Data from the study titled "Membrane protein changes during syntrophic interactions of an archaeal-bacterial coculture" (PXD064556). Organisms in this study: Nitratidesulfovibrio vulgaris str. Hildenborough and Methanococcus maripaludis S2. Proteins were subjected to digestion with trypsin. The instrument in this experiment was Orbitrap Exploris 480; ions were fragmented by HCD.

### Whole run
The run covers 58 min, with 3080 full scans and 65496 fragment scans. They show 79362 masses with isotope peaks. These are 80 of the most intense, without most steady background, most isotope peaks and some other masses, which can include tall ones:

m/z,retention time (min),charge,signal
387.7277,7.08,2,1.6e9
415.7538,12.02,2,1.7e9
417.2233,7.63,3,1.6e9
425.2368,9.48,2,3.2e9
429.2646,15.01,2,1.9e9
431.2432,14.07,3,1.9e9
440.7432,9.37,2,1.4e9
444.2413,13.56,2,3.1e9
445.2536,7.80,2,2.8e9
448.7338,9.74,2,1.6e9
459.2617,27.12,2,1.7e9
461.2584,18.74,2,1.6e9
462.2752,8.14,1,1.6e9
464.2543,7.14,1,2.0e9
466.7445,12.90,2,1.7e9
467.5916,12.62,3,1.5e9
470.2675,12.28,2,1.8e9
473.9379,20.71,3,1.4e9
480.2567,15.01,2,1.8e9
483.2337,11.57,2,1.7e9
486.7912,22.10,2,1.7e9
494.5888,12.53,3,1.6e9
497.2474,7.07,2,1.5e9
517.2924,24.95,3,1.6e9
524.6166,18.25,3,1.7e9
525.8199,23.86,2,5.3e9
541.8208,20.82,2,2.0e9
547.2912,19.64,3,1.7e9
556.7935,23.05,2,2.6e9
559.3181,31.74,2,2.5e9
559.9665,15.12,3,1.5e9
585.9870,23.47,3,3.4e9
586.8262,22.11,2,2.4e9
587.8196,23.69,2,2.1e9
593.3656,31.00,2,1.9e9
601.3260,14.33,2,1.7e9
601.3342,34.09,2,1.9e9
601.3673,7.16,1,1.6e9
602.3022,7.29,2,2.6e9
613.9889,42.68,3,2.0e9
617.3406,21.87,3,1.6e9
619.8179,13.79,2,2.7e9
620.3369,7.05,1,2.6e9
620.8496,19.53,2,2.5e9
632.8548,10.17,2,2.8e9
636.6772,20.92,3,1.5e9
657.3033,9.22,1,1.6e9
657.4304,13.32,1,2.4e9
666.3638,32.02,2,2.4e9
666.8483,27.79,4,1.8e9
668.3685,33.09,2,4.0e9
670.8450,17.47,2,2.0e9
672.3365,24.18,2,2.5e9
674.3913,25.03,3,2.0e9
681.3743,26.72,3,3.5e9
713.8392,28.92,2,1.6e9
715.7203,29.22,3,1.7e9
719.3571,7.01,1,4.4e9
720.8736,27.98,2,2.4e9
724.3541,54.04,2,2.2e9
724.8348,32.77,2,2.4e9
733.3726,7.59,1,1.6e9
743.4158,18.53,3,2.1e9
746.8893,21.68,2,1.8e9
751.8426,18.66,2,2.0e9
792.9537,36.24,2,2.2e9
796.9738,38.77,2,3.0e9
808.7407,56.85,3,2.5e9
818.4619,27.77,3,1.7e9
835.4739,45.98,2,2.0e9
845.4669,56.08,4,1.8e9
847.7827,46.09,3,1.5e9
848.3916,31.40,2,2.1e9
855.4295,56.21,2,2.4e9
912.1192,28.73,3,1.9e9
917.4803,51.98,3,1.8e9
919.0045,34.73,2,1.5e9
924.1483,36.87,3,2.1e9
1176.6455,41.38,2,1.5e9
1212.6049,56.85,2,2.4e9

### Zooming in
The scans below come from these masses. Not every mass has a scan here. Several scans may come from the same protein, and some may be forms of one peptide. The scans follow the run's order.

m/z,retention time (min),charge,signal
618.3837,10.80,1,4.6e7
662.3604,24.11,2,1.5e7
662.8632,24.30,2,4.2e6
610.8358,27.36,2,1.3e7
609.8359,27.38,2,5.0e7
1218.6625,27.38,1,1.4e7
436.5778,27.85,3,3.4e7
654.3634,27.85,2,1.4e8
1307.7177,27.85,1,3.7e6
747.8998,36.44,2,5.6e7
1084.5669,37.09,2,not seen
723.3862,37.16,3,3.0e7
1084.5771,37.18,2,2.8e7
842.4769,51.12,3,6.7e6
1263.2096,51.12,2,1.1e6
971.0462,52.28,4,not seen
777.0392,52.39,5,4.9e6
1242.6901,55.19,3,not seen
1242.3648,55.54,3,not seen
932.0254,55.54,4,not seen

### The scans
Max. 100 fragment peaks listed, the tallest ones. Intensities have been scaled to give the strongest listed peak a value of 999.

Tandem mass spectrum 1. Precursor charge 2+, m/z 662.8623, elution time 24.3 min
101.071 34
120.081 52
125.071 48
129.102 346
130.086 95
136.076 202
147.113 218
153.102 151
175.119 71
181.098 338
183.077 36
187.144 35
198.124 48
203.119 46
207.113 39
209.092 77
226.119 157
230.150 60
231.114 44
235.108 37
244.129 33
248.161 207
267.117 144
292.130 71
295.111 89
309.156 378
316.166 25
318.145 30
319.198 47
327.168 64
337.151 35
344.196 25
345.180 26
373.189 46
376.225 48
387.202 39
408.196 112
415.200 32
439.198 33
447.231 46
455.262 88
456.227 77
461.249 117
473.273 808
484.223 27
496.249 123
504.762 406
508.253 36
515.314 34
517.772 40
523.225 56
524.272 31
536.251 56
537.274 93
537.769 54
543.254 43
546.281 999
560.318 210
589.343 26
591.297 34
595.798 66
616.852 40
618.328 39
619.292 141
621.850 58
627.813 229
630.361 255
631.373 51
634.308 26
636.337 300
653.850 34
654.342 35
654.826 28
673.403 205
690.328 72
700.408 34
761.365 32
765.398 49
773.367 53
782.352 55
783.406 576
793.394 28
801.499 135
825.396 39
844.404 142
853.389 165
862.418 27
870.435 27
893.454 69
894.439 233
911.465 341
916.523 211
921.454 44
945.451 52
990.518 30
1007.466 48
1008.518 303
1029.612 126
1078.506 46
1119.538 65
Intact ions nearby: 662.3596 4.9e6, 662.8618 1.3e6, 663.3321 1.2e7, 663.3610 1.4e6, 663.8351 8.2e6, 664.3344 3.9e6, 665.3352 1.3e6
Sequences that fit:
  M[+15.9949]FLDKIVSAQR with an M+1 precursor, fairly high, 90%
Matched peaks: 101.071 is imm Q, 120.081 is imm F, 175.119 is y1+, 231.114 is b2-CH4SO+, 267.117 is a2+, 295.111 is b2+, 344.196 is b3-CH4SO+, 408.196 is b3+, 461.249 is y4+, 515.314 is y9++, 523.225 is b4+, 560.318 is y5+, 630.361 is parent-CH4SO++, 653.850 is parent-NH3++, 673.403 is y6+, 700.408 is b6-CH4SO+, 801.499 is y7+, 916.523 is y8+, 1029.612 is y9+

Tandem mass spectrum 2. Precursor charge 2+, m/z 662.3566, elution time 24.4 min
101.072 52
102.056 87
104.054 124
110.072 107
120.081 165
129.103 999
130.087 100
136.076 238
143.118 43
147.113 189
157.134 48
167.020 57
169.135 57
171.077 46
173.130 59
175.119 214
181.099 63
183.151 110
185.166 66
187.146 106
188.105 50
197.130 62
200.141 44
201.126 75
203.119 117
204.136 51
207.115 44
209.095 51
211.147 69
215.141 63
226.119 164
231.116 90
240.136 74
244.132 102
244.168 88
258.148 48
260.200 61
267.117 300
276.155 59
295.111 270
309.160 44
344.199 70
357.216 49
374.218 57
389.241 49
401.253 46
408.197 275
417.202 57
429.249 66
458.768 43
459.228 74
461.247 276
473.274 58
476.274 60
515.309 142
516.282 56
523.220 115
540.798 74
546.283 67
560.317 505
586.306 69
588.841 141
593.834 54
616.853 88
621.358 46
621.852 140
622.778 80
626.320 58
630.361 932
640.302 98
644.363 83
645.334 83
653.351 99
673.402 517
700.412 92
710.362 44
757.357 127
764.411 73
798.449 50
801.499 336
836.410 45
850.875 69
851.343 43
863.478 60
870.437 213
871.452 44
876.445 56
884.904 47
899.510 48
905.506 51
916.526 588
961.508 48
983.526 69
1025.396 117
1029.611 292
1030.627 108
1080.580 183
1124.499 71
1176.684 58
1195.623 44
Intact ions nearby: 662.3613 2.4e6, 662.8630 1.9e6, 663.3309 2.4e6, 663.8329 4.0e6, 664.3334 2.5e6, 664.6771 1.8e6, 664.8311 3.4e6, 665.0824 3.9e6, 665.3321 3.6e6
Sequences that fit:
  M[+15.9949]FLDKIVSAQR, fairly high, 90%
Matched peaks: 101.072 is imm Q, 104.054 is imm M, 120.081 is imm F, 175.119 is y1+, 231.116 is b2-CH4SO+, 240.136 is int VSA-H2O, 258.148 is int VSA, 267.117 is a2+, 295.111 is b2+, 344.199 is b3-CH4SO+, 357.216 is int LDK, 374.218 is y3+, 401.253 is y7++, 408.197 is b3+, 458.768 is y8++, 459.228 is b4-CH4SO+, 461.247 is y4+, 515.309 is y9++, 523.220 is b4+, 560.317 is y5+, 588.841 is y10++, 630.361 is parent-CH4SO++, 653.351 is parent-H2O++, 673.402 is y6+, 700.412 is b6-CH4SO+, 764.411 is b6+, 801.499 is y7+, 863.478 is b7+, 899.510 is y8-NH3+, 916.526 is y8+, 1029.611 is y9+, 1176.684 is y10+

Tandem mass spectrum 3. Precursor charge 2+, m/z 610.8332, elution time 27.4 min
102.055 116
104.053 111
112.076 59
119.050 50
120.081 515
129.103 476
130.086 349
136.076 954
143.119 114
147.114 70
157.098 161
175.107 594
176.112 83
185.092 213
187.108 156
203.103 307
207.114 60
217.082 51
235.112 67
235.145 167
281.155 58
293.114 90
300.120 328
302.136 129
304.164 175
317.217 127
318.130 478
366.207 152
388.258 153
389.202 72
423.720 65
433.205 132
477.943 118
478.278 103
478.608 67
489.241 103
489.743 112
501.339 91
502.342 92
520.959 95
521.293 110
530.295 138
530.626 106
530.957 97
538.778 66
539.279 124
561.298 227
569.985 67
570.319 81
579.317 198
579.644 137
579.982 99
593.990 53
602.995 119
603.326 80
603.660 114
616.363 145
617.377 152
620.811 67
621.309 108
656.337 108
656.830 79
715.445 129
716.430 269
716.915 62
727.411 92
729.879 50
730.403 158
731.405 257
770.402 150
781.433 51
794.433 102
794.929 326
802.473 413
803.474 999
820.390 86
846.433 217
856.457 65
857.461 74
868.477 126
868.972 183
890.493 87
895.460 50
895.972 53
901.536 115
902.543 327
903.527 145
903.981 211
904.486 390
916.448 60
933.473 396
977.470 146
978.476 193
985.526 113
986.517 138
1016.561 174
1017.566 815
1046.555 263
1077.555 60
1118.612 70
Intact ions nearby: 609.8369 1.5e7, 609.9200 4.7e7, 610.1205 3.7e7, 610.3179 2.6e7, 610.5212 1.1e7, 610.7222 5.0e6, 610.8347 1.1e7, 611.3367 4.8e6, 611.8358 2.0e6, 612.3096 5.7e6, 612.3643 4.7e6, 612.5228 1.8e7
Sequences that fit:
  TTDVSVDIAGLK with an M+2 precursor, fairly high, 90%
Matched peaks: 129.103 is y1-H2O+, 130.086 is y1-NH3+, 147.114 is y1+, 175.107 is a2+, 176.112 is a2+ M+1, 185.092 is b2-H2O+, 203.103 is b2+, 300.120 is b3-H2O+, 302.136 is int DVS, 317.217 is y3+, 318.130 is b3+, 388.258 is y4+, 501.339 is y5+, 502.342 is y5+ M+1, 616.363 is y6+, 715.445 is y7+, 802.473 is y8+, 803.474 is y8+ M+1, 901.536 is y9+, 902.543 is y9+ M+1, 1016.561 is y10+, 1017.566 is y10+ M+1

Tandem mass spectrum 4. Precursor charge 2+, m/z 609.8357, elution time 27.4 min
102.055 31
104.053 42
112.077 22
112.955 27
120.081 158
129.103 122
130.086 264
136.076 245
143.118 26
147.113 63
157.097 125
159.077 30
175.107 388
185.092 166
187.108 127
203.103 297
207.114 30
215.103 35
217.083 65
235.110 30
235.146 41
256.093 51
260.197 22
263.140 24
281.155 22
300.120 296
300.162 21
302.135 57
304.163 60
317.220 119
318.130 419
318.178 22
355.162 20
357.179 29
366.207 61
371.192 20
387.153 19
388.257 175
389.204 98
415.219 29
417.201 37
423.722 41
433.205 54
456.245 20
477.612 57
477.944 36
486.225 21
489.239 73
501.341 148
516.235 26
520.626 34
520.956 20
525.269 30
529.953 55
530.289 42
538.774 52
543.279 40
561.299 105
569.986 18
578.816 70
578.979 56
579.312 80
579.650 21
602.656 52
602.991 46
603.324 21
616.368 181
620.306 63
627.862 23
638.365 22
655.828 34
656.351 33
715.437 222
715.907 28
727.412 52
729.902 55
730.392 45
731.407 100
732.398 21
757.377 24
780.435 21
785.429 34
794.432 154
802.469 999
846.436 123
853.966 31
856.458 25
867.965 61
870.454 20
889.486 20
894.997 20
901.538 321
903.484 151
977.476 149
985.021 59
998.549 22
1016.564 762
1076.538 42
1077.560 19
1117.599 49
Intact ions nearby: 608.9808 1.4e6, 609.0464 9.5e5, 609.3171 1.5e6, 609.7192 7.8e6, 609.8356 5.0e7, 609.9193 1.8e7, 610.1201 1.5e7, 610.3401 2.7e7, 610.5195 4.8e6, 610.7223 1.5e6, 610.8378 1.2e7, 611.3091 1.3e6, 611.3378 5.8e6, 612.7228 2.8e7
Sequences that fit:
  TTDVSVDIAGLK, high, 99%
Matched peaks: 129.103 is y1-H2O+, 130.086 is y1-NH3+, 147.113 is y1+, 175.107 is a2+, 185.092 is b2-H2O+, 187.108 is int VS, 203.103 is b2+, 215.103 is int DV, 217.083 is int TD, 260.197 is y2+, 300.120 is b3-H2O+, 302.135 is int DVS, 317.220 is y3+, 318.130 is b3+, 357.179 is int DIAG, 388.257 is y4+, 389.204 is a4+, 415.219 is int SVDI, 417.201 is b4+, 486.225 is b5-H2O+, 501.341 is y5+, 616.368 is y6+, 715.437 is y7+, 802.469 is y8+, 901.538 is y9+, 998.549 is y10-H2O+, 1016.564 is y10+

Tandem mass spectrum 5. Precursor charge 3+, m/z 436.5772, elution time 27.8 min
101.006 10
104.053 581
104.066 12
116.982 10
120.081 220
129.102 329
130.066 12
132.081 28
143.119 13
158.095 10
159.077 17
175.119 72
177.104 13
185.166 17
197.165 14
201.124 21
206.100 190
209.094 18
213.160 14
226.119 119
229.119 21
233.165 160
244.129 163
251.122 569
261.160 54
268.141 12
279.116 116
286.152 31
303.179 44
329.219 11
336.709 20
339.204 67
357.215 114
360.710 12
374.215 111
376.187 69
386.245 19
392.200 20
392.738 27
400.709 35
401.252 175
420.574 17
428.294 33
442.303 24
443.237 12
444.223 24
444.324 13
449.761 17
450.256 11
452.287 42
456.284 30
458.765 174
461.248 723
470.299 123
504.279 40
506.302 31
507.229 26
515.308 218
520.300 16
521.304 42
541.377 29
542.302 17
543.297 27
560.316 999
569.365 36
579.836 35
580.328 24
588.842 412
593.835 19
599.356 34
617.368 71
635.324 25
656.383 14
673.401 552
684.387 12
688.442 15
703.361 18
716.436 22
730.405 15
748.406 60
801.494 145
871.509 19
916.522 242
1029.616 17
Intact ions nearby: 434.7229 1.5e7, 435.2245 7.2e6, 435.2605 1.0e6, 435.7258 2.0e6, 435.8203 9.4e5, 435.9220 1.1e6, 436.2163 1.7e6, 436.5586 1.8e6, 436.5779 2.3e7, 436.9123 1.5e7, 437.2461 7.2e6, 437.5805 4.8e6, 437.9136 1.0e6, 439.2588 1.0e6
Relative to scan 2, this peptide measures about 15.99 Da lighter. The peaks in common include that scan's y6+, y7+, y7++, y8+, y8++, y9+, y9++ and y10++. Shifted by that mass: that scan's b2+ to 279.116, b3+ to 392.200, b4+ to 507.229, b6+ to 748.406.
Sequences that fit:
  MFLDKIVSAQR, high, 99%
Matched peaks: 104.053 is imm M, 120.081 is imm F, 158.095 is y1-NH3+, 159.077 is int SA, 175.119 is y1+, 185.166 is int IV-CO, 201.124 is int LD-CO, 213.160 is int IV, 229.119 is int LD, 233.165 is int FL-CO, 244.129 is int DK, 251.122 is a2+, 261.160 is int FL, 279.116 is b2+, 286.152 is y2-NH3+, 303.179 is y2+, 357.215 is int LDK, 374.215 is y3+, 376.187 is int FLD, 392.200 is b3+, 392.738 is y7-NH3++, 401.252 is y7++, 443.237 is y4-H2O+, 444.223 is y4-NH3+, 449.761 is y8-H2O++, 450.256 is y8-NH3++, 456.284 is int DKIV, 458.765 is y8++, 461.248 is y4+, 470.299 is int LDKI, 504.279 is int FLDK, 506.302 is y9-H2O++, 507.229 is b4+, 515.308 is y9++, 542.302 is y5-H2O+, 560.316 is y5+, 579.836 is y10-H2O++, 580.328 is y10-NH3++, 588.842 is y10++, 635.324 is b5+, 673.401 is y6+, 748.406 is b6+, 801.494 is y7+, 916.522 is y8+, 1029.616 is y9+

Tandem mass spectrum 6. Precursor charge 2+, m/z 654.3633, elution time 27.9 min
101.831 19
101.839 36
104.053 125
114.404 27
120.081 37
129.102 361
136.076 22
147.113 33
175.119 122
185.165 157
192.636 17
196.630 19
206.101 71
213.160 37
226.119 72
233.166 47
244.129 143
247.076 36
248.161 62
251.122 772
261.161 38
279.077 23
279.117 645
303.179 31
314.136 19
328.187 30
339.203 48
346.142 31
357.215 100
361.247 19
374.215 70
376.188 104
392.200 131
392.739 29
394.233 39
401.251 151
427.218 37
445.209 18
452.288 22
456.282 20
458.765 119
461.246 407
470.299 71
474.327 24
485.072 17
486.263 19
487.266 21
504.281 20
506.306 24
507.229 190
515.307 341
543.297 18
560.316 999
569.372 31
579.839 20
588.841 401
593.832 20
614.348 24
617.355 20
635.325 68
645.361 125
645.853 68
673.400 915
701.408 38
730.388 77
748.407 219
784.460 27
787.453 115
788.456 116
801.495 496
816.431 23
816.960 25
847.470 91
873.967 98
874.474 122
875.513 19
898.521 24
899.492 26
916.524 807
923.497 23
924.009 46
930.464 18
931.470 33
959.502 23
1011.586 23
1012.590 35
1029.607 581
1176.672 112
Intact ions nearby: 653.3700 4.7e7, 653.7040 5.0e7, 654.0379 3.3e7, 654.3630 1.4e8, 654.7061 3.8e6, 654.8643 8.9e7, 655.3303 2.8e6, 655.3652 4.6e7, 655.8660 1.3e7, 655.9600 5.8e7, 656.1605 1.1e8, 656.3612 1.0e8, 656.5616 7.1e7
Same neutral mass as scan 5, at another charge and at about the same time. The peaks in common include scan 5's y6+, y7+, y7++, y8+, y8++, y9+, y9++ and y10++.
Sequences that fit:
  MFLDKIVSAQR, high, 99%
Matched peaks: 104.053 is imm M, 120.081 is imm F, 175.119 is y1+, 233.166 is int FL-CO, 244.129 is int DK, 251.122 is a2+, 261.161 is int FL, 279.117 is b2+, 303.179 is y2+, 357.215 is int LDK, 374.215 is y3+, 376.188 is int FLD, 392.200 is b3+, 392.739 is y7-NH3++, 401.251 is y7++, 456.282 is int DKIV, 458.765 is y8++, 461.246 is y4+, 470.299 is int LDKI, 504.281 is int FLDK, 506.306 is y9-H2O++, 507.229 is b4+, 515.307 is y9++, 560.316 is y5+, 579.839 is y10-H2O++, 588.841 is y10++, 635.325 is b5+, 645.361 is parent-H2O++, 645.853 is parent-NH3++, 673.400 is y6+, 748.407 is b6+, 801.495 is y7+, 847.470 is b7+, 899.492 is y8-NH3+, 916.524 is y8+, 1029.607 is y9+, 1176.672 is y10+
Looks chimeric with: IVDMVKEDLKPTDILTK [z=3] - 147.113 is y1+, 213.160 is b2+, 248.161 is y2+, 328.187 is b3+, 361.247 is y3+, 474.327 is y4+, 787.453 is y7+, 930.464 is b8+

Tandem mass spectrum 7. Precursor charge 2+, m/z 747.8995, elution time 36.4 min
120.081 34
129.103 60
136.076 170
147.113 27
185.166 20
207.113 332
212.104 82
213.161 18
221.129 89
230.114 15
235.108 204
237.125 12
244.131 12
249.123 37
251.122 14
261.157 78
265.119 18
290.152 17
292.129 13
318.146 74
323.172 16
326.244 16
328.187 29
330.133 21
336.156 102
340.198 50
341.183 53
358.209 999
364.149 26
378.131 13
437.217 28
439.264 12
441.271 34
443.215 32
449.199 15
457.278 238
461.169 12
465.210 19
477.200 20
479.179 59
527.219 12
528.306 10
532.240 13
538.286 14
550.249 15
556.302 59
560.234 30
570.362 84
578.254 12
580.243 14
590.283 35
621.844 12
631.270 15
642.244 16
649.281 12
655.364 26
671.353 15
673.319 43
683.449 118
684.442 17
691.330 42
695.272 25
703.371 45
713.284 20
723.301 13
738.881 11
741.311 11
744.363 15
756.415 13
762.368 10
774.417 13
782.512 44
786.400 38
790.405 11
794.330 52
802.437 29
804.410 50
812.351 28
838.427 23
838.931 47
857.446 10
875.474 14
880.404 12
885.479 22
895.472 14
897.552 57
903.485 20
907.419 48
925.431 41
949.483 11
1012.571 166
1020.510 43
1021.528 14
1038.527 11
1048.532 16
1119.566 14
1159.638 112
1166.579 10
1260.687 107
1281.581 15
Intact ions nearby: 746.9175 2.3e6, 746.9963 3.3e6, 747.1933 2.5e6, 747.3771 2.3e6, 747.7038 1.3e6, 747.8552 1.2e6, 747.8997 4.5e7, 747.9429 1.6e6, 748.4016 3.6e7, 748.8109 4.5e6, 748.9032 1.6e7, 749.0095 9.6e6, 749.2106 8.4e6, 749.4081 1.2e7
Sequences that fit:
  AYTFDDVLLVPNK, high, 99%
Matched peaks: 120.081 is imm F, 129.103 is y1-H2O+, 136.076 is imm Y, 147.113 is y1+, 185.166 is int VL-CO, 207.113 is a2+, 212.104 is int PN, 213.161 is int VL, 221.129 is int TF-CO, 235.108 is b2+, 237.125 is int YT-CO, 244.131 is y2-NH3+, 249.123 is int TF, 261.157 is y2+, 265.119 is int YT, 318.146 is b3-H2O+, 326.244 is int VLL, 328.187 is int DVL, 330.133 is int DDV, 336.156 is b3+, 340.198 is y3-H2O+, 341.183 is y3-NH3+, 358.209 is y3+, 364.149 is int TFD, 378.131 is int FDD, 441.271 is int DVLL, 443.215 is int DDVL, 457.278 is y4+, 465.210 is b4-H2O+, 477.200 is int FDDV, 479.179 is int TFDD, 527.219 is int YTFD, 570.362 is y5+, 580.243 is b5-H2O+, 621.844 is y11-H2O++, 683.449 is y6+, 695.272 is b6-H2O+, 703.371 is y12-H2O++, 713.284 is b6+, 782.512 is y7+, 794.330 is b7-H2O+, 812.351 is b7+, 907.419 is b8-H2O+, 925.431 is b8+, 1012.571 is y9+, 1020.510 is b9-H2O+, 1038.527 is b9+, 1119.566 is b10-H2O+, 1159.638 is y10+, 1260.687 is y11+

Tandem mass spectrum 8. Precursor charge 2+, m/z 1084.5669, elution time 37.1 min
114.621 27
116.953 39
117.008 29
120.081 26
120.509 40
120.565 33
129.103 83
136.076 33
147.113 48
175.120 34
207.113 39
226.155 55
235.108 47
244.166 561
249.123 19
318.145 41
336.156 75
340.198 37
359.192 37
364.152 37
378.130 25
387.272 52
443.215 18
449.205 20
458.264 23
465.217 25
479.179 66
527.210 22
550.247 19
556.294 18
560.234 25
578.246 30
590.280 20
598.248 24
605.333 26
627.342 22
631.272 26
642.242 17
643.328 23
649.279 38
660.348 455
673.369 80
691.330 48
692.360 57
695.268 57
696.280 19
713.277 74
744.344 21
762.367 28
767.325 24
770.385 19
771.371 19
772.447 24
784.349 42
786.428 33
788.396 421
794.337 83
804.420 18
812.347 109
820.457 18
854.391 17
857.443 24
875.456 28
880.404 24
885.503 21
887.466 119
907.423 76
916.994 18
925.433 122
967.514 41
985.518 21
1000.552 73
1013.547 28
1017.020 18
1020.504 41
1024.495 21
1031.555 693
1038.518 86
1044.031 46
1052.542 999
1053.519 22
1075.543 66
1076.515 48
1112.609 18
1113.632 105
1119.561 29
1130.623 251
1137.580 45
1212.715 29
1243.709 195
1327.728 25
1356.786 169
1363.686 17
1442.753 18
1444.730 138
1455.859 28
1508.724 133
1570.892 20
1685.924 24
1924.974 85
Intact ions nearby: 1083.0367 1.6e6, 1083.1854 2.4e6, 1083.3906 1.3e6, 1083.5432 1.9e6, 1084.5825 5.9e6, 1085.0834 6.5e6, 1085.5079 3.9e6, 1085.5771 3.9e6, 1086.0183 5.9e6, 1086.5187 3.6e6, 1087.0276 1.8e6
Against scan 7, the neutral mass is about 673.33 Da heavier. Shared peaks include that scan's b2+, b3+, b6+, b7+, b8+, b9+ and y1+. Shifted by that mass: that scan's y3+ to 1031.555 (y9+ here), y4+ to 1130.623 (y10+ here), y5+ to 1243.709 (y11+ here), y6+ to 1356.786 (y12+ here), y7+ to 1455.859 (y13+ here).
Sequences that fit:
  AYTFDDVLLVPNKSFVDPK, high, 99%
Matched peaks: 120.081 is imm F, 129.103 is y1-H2O+, 136.076 is imm Y, 147.113 is y1+, 207.113 is a2+, 226.155 is y2-H2O+, 235.108 is b2+, 244.166 is y2+, 249.123 is int TF, 318.145 is b3-H2O+, 336.156 is b3+, 340.198 is int PNK, 359.192 is y3+, 364.152 is int TFD, 378.130 is int FDD, 443.215 is int DDVL, 449.205 is int SFVD, 458.264 is y4+, 465.217 is b4-H2O+, 479.179 is int TFDD, 598.248 is b5+, 605.333 is y5+, 673.369 is int PNKSFV, 692.360 is y6+, 695.268 is b6-H2O+, 713.277 is b6+, 784.349 is a7+, 794.337 is b7-H2O+, 812.347 is b7+, 820.457 is y7+, 907.423 is b8-H2O+, 916.994 is y16++, 925.433 is b8+, 967.514 is y17++, 1013.547 is y9-H2O+, 1020.504 is b9-H2O+, 1031.555 is y9+, 1038.518 is b9+, 1112.609 is y10-H2O+, 1130.623 is y10+, 1137.580 is b10+, 1243.709 is y11+, 1356.786 is y12+, 1455.859 is y13+, 1570.892 is y14+, 1685.924 is y15+, 1924.974 is b17+
Looks chimeric with: RQFLDPVEMAM[+15.9949]FNADVIR [z=2] - 175.120 is y1+, 387.272 is y3+, 660.348 is b5+, 985.518 is b8+, 1508.724 is y13+

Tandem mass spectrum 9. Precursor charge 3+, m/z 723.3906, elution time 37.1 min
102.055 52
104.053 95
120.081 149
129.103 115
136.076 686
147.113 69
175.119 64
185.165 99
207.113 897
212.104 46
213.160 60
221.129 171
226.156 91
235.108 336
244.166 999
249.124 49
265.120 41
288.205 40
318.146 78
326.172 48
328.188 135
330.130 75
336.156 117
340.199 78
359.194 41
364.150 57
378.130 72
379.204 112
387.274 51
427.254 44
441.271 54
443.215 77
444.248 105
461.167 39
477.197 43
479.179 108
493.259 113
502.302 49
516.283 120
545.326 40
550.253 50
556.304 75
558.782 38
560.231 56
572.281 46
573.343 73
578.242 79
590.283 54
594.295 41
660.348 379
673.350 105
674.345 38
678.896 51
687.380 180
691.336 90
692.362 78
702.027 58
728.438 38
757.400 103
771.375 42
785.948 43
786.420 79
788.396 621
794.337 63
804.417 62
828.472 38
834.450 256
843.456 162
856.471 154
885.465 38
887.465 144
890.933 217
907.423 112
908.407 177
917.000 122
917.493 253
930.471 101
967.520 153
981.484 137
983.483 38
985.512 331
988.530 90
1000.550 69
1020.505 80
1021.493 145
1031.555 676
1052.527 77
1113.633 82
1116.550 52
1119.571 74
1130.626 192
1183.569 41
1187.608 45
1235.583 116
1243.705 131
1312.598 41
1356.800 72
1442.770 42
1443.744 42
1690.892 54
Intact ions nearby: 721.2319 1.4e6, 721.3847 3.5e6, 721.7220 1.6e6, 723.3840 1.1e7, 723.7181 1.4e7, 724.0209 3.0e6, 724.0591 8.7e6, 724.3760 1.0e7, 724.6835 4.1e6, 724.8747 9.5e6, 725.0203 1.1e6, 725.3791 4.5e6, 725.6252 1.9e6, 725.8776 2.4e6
Same neutral mass as scan 8, in a different charge state and at about the same time. Recurring here: that scan's y3+, y6+, y9+, y10+, y11+, y12+, y16++ and y17++.
Sequences that fit:
  AYTFDDVLLVPNKSFVDPK, fairly high, 90%
Matched peaks: 120.081 is imm F, 129.103 is y1-H2O+, 136.076 is imm Y, 147.113 is y1+, 185.165 is int VL-CO, 207.113 is a2+, 212.104 is int PN, 213.160 is int VL, 221.129 is int TF-CO, 226.156 is y2-H2O+, 235.108 is b2+, 244.166 is y2+, 249.124 is int TF, 265.120 is int YT, 318.146 is b3-H2O+, 328.188 is int DVL, 330.130 is int DDV, 336.156 is b3+, 340.199 is int PNK, 359.194 is y3+, 364.150 is int TFD, 378.130 is int FDD, 441.271 is int DVLL, 443.215 is int DDVL, 477.197 is int FDDV, 479.179 is int TFDD, 516.283 is y9++, 678.896 is y12++, 692.362 is y6+, 728.438 is y13++, 785.948 is y14++, 794.337 is b7-H2O+, 834.450 is y15-H2O++, 843.456 is y15++, 907.423 is b8-H2O+, 917.000 is y16++, 917.493 is y16++ M+1, 967.520 is y17++, 1020.505 is b9-H2O+, 1031.555 is y9+, 1119.571 is b10-H2O+, 1130.626 is y10+, 1243.705 is y11+, 1356.800 is y12+
Looks chimeric with: RQFLDPVEMAM[+15.9949]FNADVIR [z=3] - 175.119 is y1+, 288.205 is y2+, 387.274 is y3+, 502.302 is y4+, 660.348 is b5+, 687.380 is y6+, 757.400 is b6+, 856.471 is b7+, 981.484 is y8+, 985.512 is b8+, 1052.527 is y9+, 1116.550 is b9+, 1183.569 is y10+

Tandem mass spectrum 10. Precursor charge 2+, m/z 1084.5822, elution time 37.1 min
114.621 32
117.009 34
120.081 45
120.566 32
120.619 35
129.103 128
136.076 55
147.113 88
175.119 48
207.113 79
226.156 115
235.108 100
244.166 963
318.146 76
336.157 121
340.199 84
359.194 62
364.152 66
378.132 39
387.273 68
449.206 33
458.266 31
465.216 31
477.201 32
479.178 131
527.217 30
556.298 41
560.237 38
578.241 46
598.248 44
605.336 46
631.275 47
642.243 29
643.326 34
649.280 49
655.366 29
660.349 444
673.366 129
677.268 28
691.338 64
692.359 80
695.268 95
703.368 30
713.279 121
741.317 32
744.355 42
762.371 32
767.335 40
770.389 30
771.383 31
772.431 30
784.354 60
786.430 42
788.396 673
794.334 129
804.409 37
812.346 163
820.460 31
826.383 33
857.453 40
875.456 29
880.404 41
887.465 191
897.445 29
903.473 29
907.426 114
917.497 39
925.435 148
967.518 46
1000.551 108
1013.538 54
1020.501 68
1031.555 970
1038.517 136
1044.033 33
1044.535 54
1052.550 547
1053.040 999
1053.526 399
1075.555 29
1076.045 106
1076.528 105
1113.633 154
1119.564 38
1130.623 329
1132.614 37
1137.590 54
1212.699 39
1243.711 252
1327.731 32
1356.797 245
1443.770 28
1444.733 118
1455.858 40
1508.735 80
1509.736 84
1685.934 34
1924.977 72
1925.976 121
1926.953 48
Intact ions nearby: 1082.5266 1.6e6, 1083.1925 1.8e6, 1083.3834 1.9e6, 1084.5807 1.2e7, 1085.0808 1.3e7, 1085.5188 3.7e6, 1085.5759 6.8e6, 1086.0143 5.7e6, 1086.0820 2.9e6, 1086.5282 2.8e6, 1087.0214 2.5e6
Same neutral mass as scan 9, at another charge and at about the same time. The peaks in common include that scan's y2+, y3+, y6+, y9+, y10+, y11+, y12+ and y17++.
Sequences that fit:
  AYTFDDVLLVPNKSFVDPK, fairly high, 90%
Matched peaks: 120.081 is imm F, 129.103 is y1-H2O+, 136.076 is imm Y, 147.113 is y1+, 207.113 is a2+, 226.156 is y2-H2O+, 235.108 is b2+, 244.166 is y2+, 318.146 is b3-H2O+, 336.157 is b3+, 340.199 is int PNK, 359.194 is y3+, 364.152 is int TFD, 378.132 is int FDD, 449.206 is int SFVD, 458.266 is y4+, 465.216 is b4-H2O+, 477.201 is int FDDV, 479.178 is int TFDD, 527.217 is int YTFD, 598.248 is b5+, 605.336 is y5+, 673.366 is int PNKSFV, 692.359 is y6+, 695.268 is b6-H2O+, 713.279 is b6+, 784.354 is a7+, 794.334 is b7-H2O+, 812.346 is b7+, 820.460 is y7+, 907.426 is b8-H2O+, 925.435 is b8+, 967.518 is y17++, 1013.538 is y9-H2O+, 1020.501 is b9-H2O+, 1031.555 is y9+, 1038.517 is b9+, 1075.555 is parent-H2O++, 1076.045 is parent-NH3++, 1119.564 is b10-H2O+, 1130.623 is y10+, 1137.590 is b10+, 1243.711 is y11+, 1356.797 is y12+, 1455.858 is y13+, 1685.934 is y15+, 1924.977 is b17+, 1925.976 is b17+ M+1

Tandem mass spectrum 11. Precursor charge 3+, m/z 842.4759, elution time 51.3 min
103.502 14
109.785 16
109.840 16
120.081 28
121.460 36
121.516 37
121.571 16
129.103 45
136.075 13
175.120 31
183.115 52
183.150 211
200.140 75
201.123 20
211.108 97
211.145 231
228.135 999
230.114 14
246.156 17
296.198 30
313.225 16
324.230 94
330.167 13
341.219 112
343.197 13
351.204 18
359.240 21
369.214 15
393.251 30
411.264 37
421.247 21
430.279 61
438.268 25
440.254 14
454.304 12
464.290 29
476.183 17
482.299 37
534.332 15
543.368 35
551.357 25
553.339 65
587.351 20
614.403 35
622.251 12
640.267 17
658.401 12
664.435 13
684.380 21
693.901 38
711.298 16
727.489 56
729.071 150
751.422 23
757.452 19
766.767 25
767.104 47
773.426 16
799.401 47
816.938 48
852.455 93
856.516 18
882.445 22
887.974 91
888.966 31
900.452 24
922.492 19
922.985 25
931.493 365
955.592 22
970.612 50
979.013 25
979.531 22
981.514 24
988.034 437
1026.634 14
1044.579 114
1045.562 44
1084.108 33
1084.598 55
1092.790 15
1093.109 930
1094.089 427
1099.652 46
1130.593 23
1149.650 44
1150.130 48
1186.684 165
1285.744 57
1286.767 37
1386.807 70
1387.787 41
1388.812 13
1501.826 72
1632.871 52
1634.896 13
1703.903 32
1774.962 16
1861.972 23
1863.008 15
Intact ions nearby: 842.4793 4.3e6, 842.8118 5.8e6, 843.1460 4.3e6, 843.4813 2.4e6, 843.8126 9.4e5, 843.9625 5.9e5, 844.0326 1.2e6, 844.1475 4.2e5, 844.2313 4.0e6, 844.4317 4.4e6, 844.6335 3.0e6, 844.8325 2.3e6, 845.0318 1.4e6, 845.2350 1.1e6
Sequences that fit:
  LNIPIISAAMDTVSEKDLAIALAR, high, 99%
Matched peaks: 175.120 is y1+, 183.115 is int IS-H2O, 183.150 is int IP-CO, 200.140 is a2+, 201.123 is int IS, 211.108 is b2-NH3+, 211.145 is int IP, 228.135 is b2+, 230.114 is int SAA, 246.156 is y2+, 313.225 is a3+, 324.230 is int IPI, 341.219 is b3+, 343.197 is int ISAA, 359.240 is y3+, 411.264 is int PIIS, 421.247 is b4-NH3+, 430.279 is y4+, 438.268 is b4+, 482.299 is int PIISA, 534.332 is b5-NH3+, 543.368 is y5+, 551.357 is b5+, 553.339 is int PIISAA, 614.403 is y6+, 664.435 is b6+, 693.901 is y13++, 727.489 is y7+, 729.071 is y21+++, 751.422 is y14++, 766.767 is y22+++, 767.104 is y22+++ M+1, 816.938 is y15++, 852.455 is y16++, 887.974 is y17++, 922.492 is y18-H2O++, 922.985 is y18-NH3++, 931.493 is y18++, 970.612 is y9+, 979.013 is y19-H2O++, 979.531 is y19-NH3++, 988.034 is y19++, 1044.579 is y20++, 1084.108 is b21++, 1084.598 is y21-NH3++, 1093.109 is y21++, 1099.652 is y10+, 1149.650 is y22++, 1186.684 is y11+, 1285.744 is y12+, 1386.807 is y13+, 1501.826 is y14+, 1632.871 is y15+, 1703.903 is y16+, 1774.962 is y17+, 1861.972 is y18+

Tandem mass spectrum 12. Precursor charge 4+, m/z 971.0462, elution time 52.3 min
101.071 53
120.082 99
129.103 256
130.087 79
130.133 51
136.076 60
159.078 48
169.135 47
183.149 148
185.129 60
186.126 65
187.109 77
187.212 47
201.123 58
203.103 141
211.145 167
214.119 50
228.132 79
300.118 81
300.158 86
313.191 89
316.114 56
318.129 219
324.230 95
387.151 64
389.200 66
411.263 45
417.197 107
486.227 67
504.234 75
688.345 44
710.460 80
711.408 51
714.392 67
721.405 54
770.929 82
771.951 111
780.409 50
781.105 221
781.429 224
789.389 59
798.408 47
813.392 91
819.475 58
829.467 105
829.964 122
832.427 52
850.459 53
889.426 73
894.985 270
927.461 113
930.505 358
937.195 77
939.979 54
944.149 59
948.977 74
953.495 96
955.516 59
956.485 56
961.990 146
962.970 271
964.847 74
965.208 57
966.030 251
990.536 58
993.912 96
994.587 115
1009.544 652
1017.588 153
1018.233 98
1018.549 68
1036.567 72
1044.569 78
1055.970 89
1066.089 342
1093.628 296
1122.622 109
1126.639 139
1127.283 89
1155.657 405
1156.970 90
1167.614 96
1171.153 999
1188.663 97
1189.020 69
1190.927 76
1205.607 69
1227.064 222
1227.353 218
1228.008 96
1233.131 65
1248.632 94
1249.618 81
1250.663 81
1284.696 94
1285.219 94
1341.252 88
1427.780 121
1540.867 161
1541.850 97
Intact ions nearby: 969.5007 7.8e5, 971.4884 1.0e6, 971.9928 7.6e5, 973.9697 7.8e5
Relative to scan 4, this peptide measures about 2662.50 Da heavier. Recurring here: scan 4's b2+, b3+ and b4+.
Sequences that fit:
  TTDVSVDIAGLKLNIPIISAAMDTVSEKDLAIALARR, high, 99%
Matched peaks: 159.078 is int SA, 183.149 is int IP-CO, 185.129 is int IA, 187.109 is int VS, 201.123 is int IS, 203.103 is b2+, 211.145 is int IP, 300.118 is b3-H2O+, 300.158 is int DIA, 318.129 is b3+, 324.230 is int IPI, 411.263 is int PIIS, 417.197 is b4+, 486.227 is b5-H2O+, 504.234 is b5+, 714.392 is b14++, 770.929 is b15++, 771.951 is y14++, 781.105 is y22+++, 813.392 is b8-H2O+, 819.475 is b16++, 829.467 is y15++, 829.964 is y15++ M+1, 894.985 is y16++, 930.505 is y17++, 937.195 is y26+++, 966.030 is y18++, 993.912 is y28+++, 1009.544 is y19++, 1017.588 is y29+++, 1066.089 is y20++, 1093.628 is y31+++, 1122.622 is y21++, 1126.639 is y32+++, 1155.657 is y33+++, 1171.153 is y22++, 1188.663 is y34+++, 1284.696 is y24++, 1341.252 is y25++, 1427.780 is b14+, 1540.867 is b15+

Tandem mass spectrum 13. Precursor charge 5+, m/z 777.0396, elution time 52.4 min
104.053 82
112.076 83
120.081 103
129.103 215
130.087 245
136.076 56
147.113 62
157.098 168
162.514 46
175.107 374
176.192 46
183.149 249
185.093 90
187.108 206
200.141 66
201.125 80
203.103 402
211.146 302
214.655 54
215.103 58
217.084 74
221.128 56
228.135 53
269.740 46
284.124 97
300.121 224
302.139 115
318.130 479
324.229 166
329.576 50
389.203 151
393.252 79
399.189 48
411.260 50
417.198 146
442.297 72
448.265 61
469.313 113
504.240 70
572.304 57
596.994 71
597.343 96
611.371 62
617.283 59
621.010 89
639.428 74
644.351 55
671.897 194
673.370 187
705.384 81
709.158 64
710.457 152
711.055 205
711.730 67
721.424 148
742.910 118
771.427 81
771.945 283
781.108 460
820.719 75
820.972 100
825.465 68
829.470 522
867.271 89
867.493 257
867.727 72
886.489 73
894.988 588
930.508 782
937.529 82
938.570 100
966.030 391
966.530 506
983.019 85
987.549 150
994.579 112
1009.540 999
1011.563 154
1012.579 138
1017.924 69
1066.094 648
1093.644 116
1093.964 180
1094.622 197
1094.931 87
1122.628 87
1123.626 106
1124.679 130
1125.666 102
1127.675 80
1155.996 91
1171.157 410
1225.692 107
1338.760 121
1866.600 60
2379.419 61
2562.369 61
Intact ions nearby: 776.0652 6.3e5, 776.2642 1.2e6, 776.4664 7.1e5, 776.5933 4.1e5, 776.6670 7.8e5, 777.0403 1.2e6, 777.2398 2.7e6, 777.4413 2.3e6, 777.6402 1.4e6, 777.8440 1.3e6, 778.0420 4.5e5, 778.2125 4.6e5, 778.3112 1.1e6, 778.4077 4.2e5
The same neutral mass as scan 12, in a different charge state and at about the same time. Recurring here: that scan's y16++, y17++, y18++, y19++, y20++, y21++, y22++ and y22+++.
Sequences that fit:
  TTDVSVDIAGLKLNIPIISAAMDTVSEKDLAIALARR, fairly high, 90%
Matched peaks: 104.053 is imm M, 175.107 is a2+, 183.149 is int IP-CO, 185.093 is b2-H2O+, 187.108 is int VS, 200.141 is int LN-CO, 201.125 is int IS, 203.103 is b2+, 211.146 is int IP, 215.103 is int DV, 217.084 is int TD, 228.135 is int LN, 300.121 is b3-H2O+, 318.130 is b3+, 324.229 is int IPI, 389.203 is a4+, 399.189 is b4-H2O+, 411.260 is int PIIS, 417.198 is b4+, 442.297 is y8++, 448.265 is y12+++, 469.313 is int LKLN, 504.240 is b5+, 596.994 is y16+++, 644.351 is y18+++, 671.897 is y12++, 673.370 is y19+++, 705.384 is b14-H2O++, 711.055 is y20+++, 721.424 is y13++, 771.945 is y14++, 781.108 is y22+++, 829.470 is y15++, 867.493 is b17-NH3++, 886.489 is y16-NH3++, 894.988 is y16++, 930.508 is y17++, 966.030 is y18++, 966.530 is y18++ M+1, 1009.540 is y19++, 1011.563 is b20++, 1066.094 is y20++, 1122.628 is y21++, 1171.157 is y22++

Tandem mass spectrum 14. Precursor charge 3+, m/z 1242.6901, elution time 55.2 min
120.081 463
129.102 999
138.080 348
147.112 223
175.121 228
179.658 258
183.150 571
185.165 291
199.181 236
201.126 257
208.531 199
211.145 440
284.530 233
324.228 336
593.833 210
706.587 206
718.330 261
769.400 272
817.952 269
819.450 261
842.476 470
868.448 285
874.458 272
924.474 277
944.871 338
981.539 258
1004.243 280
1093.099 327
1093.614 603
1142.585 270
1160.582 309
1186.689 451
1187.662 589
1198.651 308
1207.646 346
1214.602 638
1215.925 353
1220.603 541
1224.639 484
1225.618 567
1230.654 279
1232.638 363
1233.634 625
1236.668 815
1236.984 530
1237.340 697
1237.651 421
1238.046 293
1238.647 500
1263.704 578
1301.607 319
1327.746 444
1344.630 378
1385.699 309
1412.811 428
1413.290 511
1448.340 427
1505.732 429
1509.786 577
Sequences that fit:
  TTDVSVDIAGLKLN[+0.9840]IPIISAAMDTVSEKDLAIALAR, low, 45%
Matched peaks: 175.121 is y1+, 324.228 is int IPI, 593.833 is y11++, 718.330 is b7+, 1093.099 is y21++, 1186.689 is y11+, 1198.651 is y23-NH3++, 1236.668 is parent-H2O+++, 1236.984 is parent-NH3+++, 1263.704 is y24++, 1327.746 is y25++, 1412.811 is y27++, 1448.340 is y28++

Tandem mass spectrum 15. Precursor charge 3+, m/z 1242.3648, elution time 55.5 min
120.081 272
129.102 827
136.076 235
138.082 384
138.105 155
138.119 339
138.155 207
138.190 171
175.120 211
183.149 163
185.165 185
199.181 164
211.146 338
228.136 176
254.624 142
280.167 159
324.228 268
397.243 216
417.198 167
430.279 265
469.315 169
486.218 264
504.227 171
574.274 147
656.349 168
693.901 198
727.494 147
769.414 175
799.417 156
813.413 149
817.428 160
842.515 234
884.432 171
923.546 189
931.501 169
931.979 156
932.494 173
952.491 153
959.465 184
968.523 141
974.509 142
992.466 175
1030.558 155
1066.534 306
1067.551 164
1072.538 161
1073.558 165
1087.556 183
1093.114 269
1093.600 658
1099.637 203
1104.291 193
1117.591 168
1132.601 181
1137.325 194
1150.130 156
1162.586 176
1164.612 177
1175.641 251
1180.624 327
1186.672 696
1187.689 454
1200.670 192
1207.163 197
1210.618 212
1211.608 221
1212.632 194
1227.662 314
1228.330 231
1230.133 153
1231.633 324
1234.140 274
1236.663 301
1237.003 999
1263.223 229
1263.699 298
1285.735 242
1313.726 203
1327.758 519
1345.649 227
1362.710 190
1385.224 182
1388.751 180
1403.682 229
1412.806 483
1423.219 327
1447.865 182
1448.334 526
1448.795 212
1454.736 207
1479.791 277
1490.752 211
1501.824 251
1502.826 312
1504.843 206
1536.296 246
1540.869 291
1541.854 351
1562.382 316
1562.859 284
Against scan 12, the neutral mass is about 156.08 Da lighter. Recurring here: scan 12's b4+, b5+ and b15+. Shifted by that mass, divided by the ion's charge: that scan's y14++ to 693.901 (y13++ here), y19++ to 931.501 (y18++ here), y22++ to 1093.114 (y21++ here), y25++ to 1263.223 (y24++ here).
Sequences that fit:
  TTDVSVDIAGLKLNIPIISAAMDTVSEKDLAIALAR, fairly high, 90%
Matched peaks: 175.120 is y1+, 324.228 is int IPI, 417.198 is b4+, 430.279 is y4+, 469.315 is int LKLN, 486.218 is b5-H2O+, 504.227 is b5+, 693.901 is y13++, 727.494 is y7+, 813.413 is b8-H2O+, 842.515 is y8+, 884.432 is b9-H2O+, 923.546 is b18-H2O++, 931.501 is y18++, 959.465 is b10+, 1072.538 is b11+, 1093.114 is y21++, 1099.637 is y10+, 1186.672 is y11+, 1200.670 is b12+, 1236.663 is parent-NH3+++, 1237.003 is parent-NH3+++ M+1, 1263.223 is y24++, 1285.735 is y12+, 1313.726 is b13+, 1490.752 is b29-H2O++, 1501.824 is y14+, 1502.826 is y14+ M+1, 1540.869 is b15+

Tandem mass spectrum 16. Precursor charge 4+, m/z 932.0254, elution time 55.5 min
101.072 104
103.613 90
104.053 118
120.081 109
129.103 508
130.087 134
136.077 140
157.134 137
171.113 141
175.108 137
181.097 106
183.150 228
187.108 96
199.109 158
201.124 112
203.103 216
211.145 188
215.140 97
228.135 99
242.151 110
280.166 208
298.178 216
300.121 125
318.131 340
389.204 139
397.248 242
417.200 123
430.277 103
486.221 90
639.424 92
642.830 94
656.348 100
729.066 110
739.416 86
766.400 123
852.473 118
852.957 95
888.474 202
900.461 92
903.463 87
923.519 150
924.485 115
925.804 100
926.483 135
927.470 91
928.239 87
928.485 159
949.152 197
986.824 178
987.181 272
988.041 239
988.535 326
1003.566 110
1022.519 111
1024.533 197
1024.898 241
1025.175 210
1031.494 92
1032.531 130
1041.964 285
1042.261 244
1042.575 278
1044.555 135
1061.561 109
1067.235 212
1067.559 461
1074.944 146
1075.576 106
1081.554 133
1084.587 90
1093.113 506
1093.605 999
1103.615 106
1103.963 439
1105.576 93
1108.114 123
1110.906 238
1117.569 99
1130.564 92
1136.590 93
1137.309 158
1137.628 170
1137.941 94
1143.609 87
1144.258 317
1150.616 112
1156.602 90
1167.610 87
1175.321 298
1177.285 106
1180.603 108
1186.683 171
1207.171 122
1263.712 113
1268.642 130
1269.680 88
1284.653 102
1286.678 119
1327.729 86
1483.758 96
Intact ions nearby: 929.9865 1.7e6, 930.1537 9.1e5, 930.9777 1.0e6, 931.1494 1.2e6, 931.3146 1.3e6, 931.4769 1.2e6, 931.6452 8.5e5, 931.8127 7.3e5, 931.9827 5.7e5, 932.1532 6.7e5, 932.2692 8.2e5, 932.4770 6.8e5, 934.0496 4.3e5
Same neutral mass as scan 15, at another charge and at about the same time. Recurring here: scan 15's b4+, y4+, y11+ and y21++.
Sequences that fit:
  TTDVSVDIAGLKLNIPIISAAMDTVSEKDLAIALAR, fairly high, 90%
Matched peaks: 104.053 is imm M, 175.108 is a2+, 203.103 is b2+, 300.121 is b3-H2O+, 318.131 is b3+, 389.204 is a4+, 417.200 is b4+, 430.277 is y4+, 486.221 is b5-H2O+, 729.066 is y21+++, 988.041 is y19++, 988.535 is y19++ M+1, 1044.555 is y20++, 1061.561 is b31+++, 1084.587 is y21-NH3++, 1093.113 is y21++, 1103.615 is y32+++, 1186.683 is y11+

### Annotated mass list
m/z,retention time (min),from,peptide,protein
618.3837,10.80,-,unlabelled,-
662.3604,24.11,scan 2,M[+15.9949]FLDKIVSAQR,Inosine-5'-monophosphate dehydrogenase (A0A2L1CAG7)
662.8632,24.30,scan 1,M[+15.9949]FLDKIVSAQR with an M+1 precursor,Inosine-5'-monophosphate dehydrogenase (A0A2L1CAG7)
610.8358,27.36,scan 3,TTDVSVDIAGLK with an M+2 precursor,Inosine-5'-monophosphate dehydrogenase (A0A2L1CAG7)
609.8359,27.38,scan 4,TTDVSVDIAGLK,Inosine-5'-monophosphate dehydrogenase (A0A2L1CAG7)
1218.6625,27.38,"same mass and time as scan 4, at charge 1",TTDVSVDIAGLK,Inosine-5'-monophosphate dehydrogenase (A0A2L1CAG7)
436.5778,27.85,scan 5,MFLDKIVSAQR,Inosine-5'-monophosphate dehydrogenase (A0A2L1CAG7)
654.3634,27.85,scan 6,MFLDKIVSAQR,Inosine-5'-monophosphate dehydrogenase (A0A2L1CAG7)
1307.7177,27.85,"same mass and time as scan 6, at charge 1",MFLDKIVSAQR,Inosine-5'-monophosphate dehydrogenase (A0A2L1CAG7)
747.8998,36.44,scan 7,AYTFDDVLLVPNK,Inosine-5'-monophosphate dehydrogenase (A0A2L1CAG7)
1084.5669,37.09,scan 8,AYTFDDVLLVPNKSFVDPK,Inosine-5'-monophosphate dehydrogenase (A0A2L1CAG7)
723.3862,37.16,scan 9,AYTFDDVLLVPNKSFVDPK,Inosine-5'-monophosphate dehydrogenase (A0A2L1CAG7)
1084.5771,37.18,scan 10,AYTFDDVLLVPNKSFVDPK,Inosine-5'-monophosphate dehydrogenase (A0A2L1CAG7)
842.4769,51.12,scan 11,LNIPIISAAMDTVSEKDLAIALAR,Inosine-5'-monophosphate dehydrogenase (A0A2L1CAG7)
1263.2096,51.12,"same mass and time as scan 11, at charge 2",LNIPIISAAMDTVSEKDLAIALAR,Inosine-5'-monophosphate dehydrogenase (A0A2L1CAG7)
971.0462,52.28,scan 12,TTDVSVDIAGLKLNIPIISAAMDTVSEKDLAIALARR,Inosine-5'-monophosphate dehydrogenase (A0A2L1CAG7)
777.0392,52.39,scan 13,TTDVSVDIAGLKLNIPIISAAMDTVSEKDLAIALARR,Inosine-5'-monophosphate dehydrogenase (A0A2L1CAG7)
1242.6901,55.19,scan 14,TTDVSVDIAGLKLN[+0.9840]IPIISAAMDTVSEKDLAIALAR (only a guess),"Inosine-5'-monophosphate dehydrogenase (A0A2L1CAG7), if the peptide is right"
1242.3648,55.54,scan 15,TTDVSVDIAGLKLNIPIISAAMDTVSEKDLAIALAR,Inosine-5'-monophosphate dehydrogenase (A0A2L1CAG7)
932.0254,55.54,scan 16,TTDVSVDIAGLKLNIPIISAAMDTVSEKDLAIALAR,Inosine-5'-monophosphate dehydrogenase (A0A2L1CAG7)

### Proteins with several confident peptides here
- Scans 1, 2, 3, 4, 5, 6, 7, 8, 9, 10, 11, 12, 13, 15 and 16: 7 peptides of Inosine-5'-monophosphate dehydrogenase (guaB_3, A0A2L1CAG7). These scans cover residues 1-67 of its 496 residues. Scan 14 may belong here too.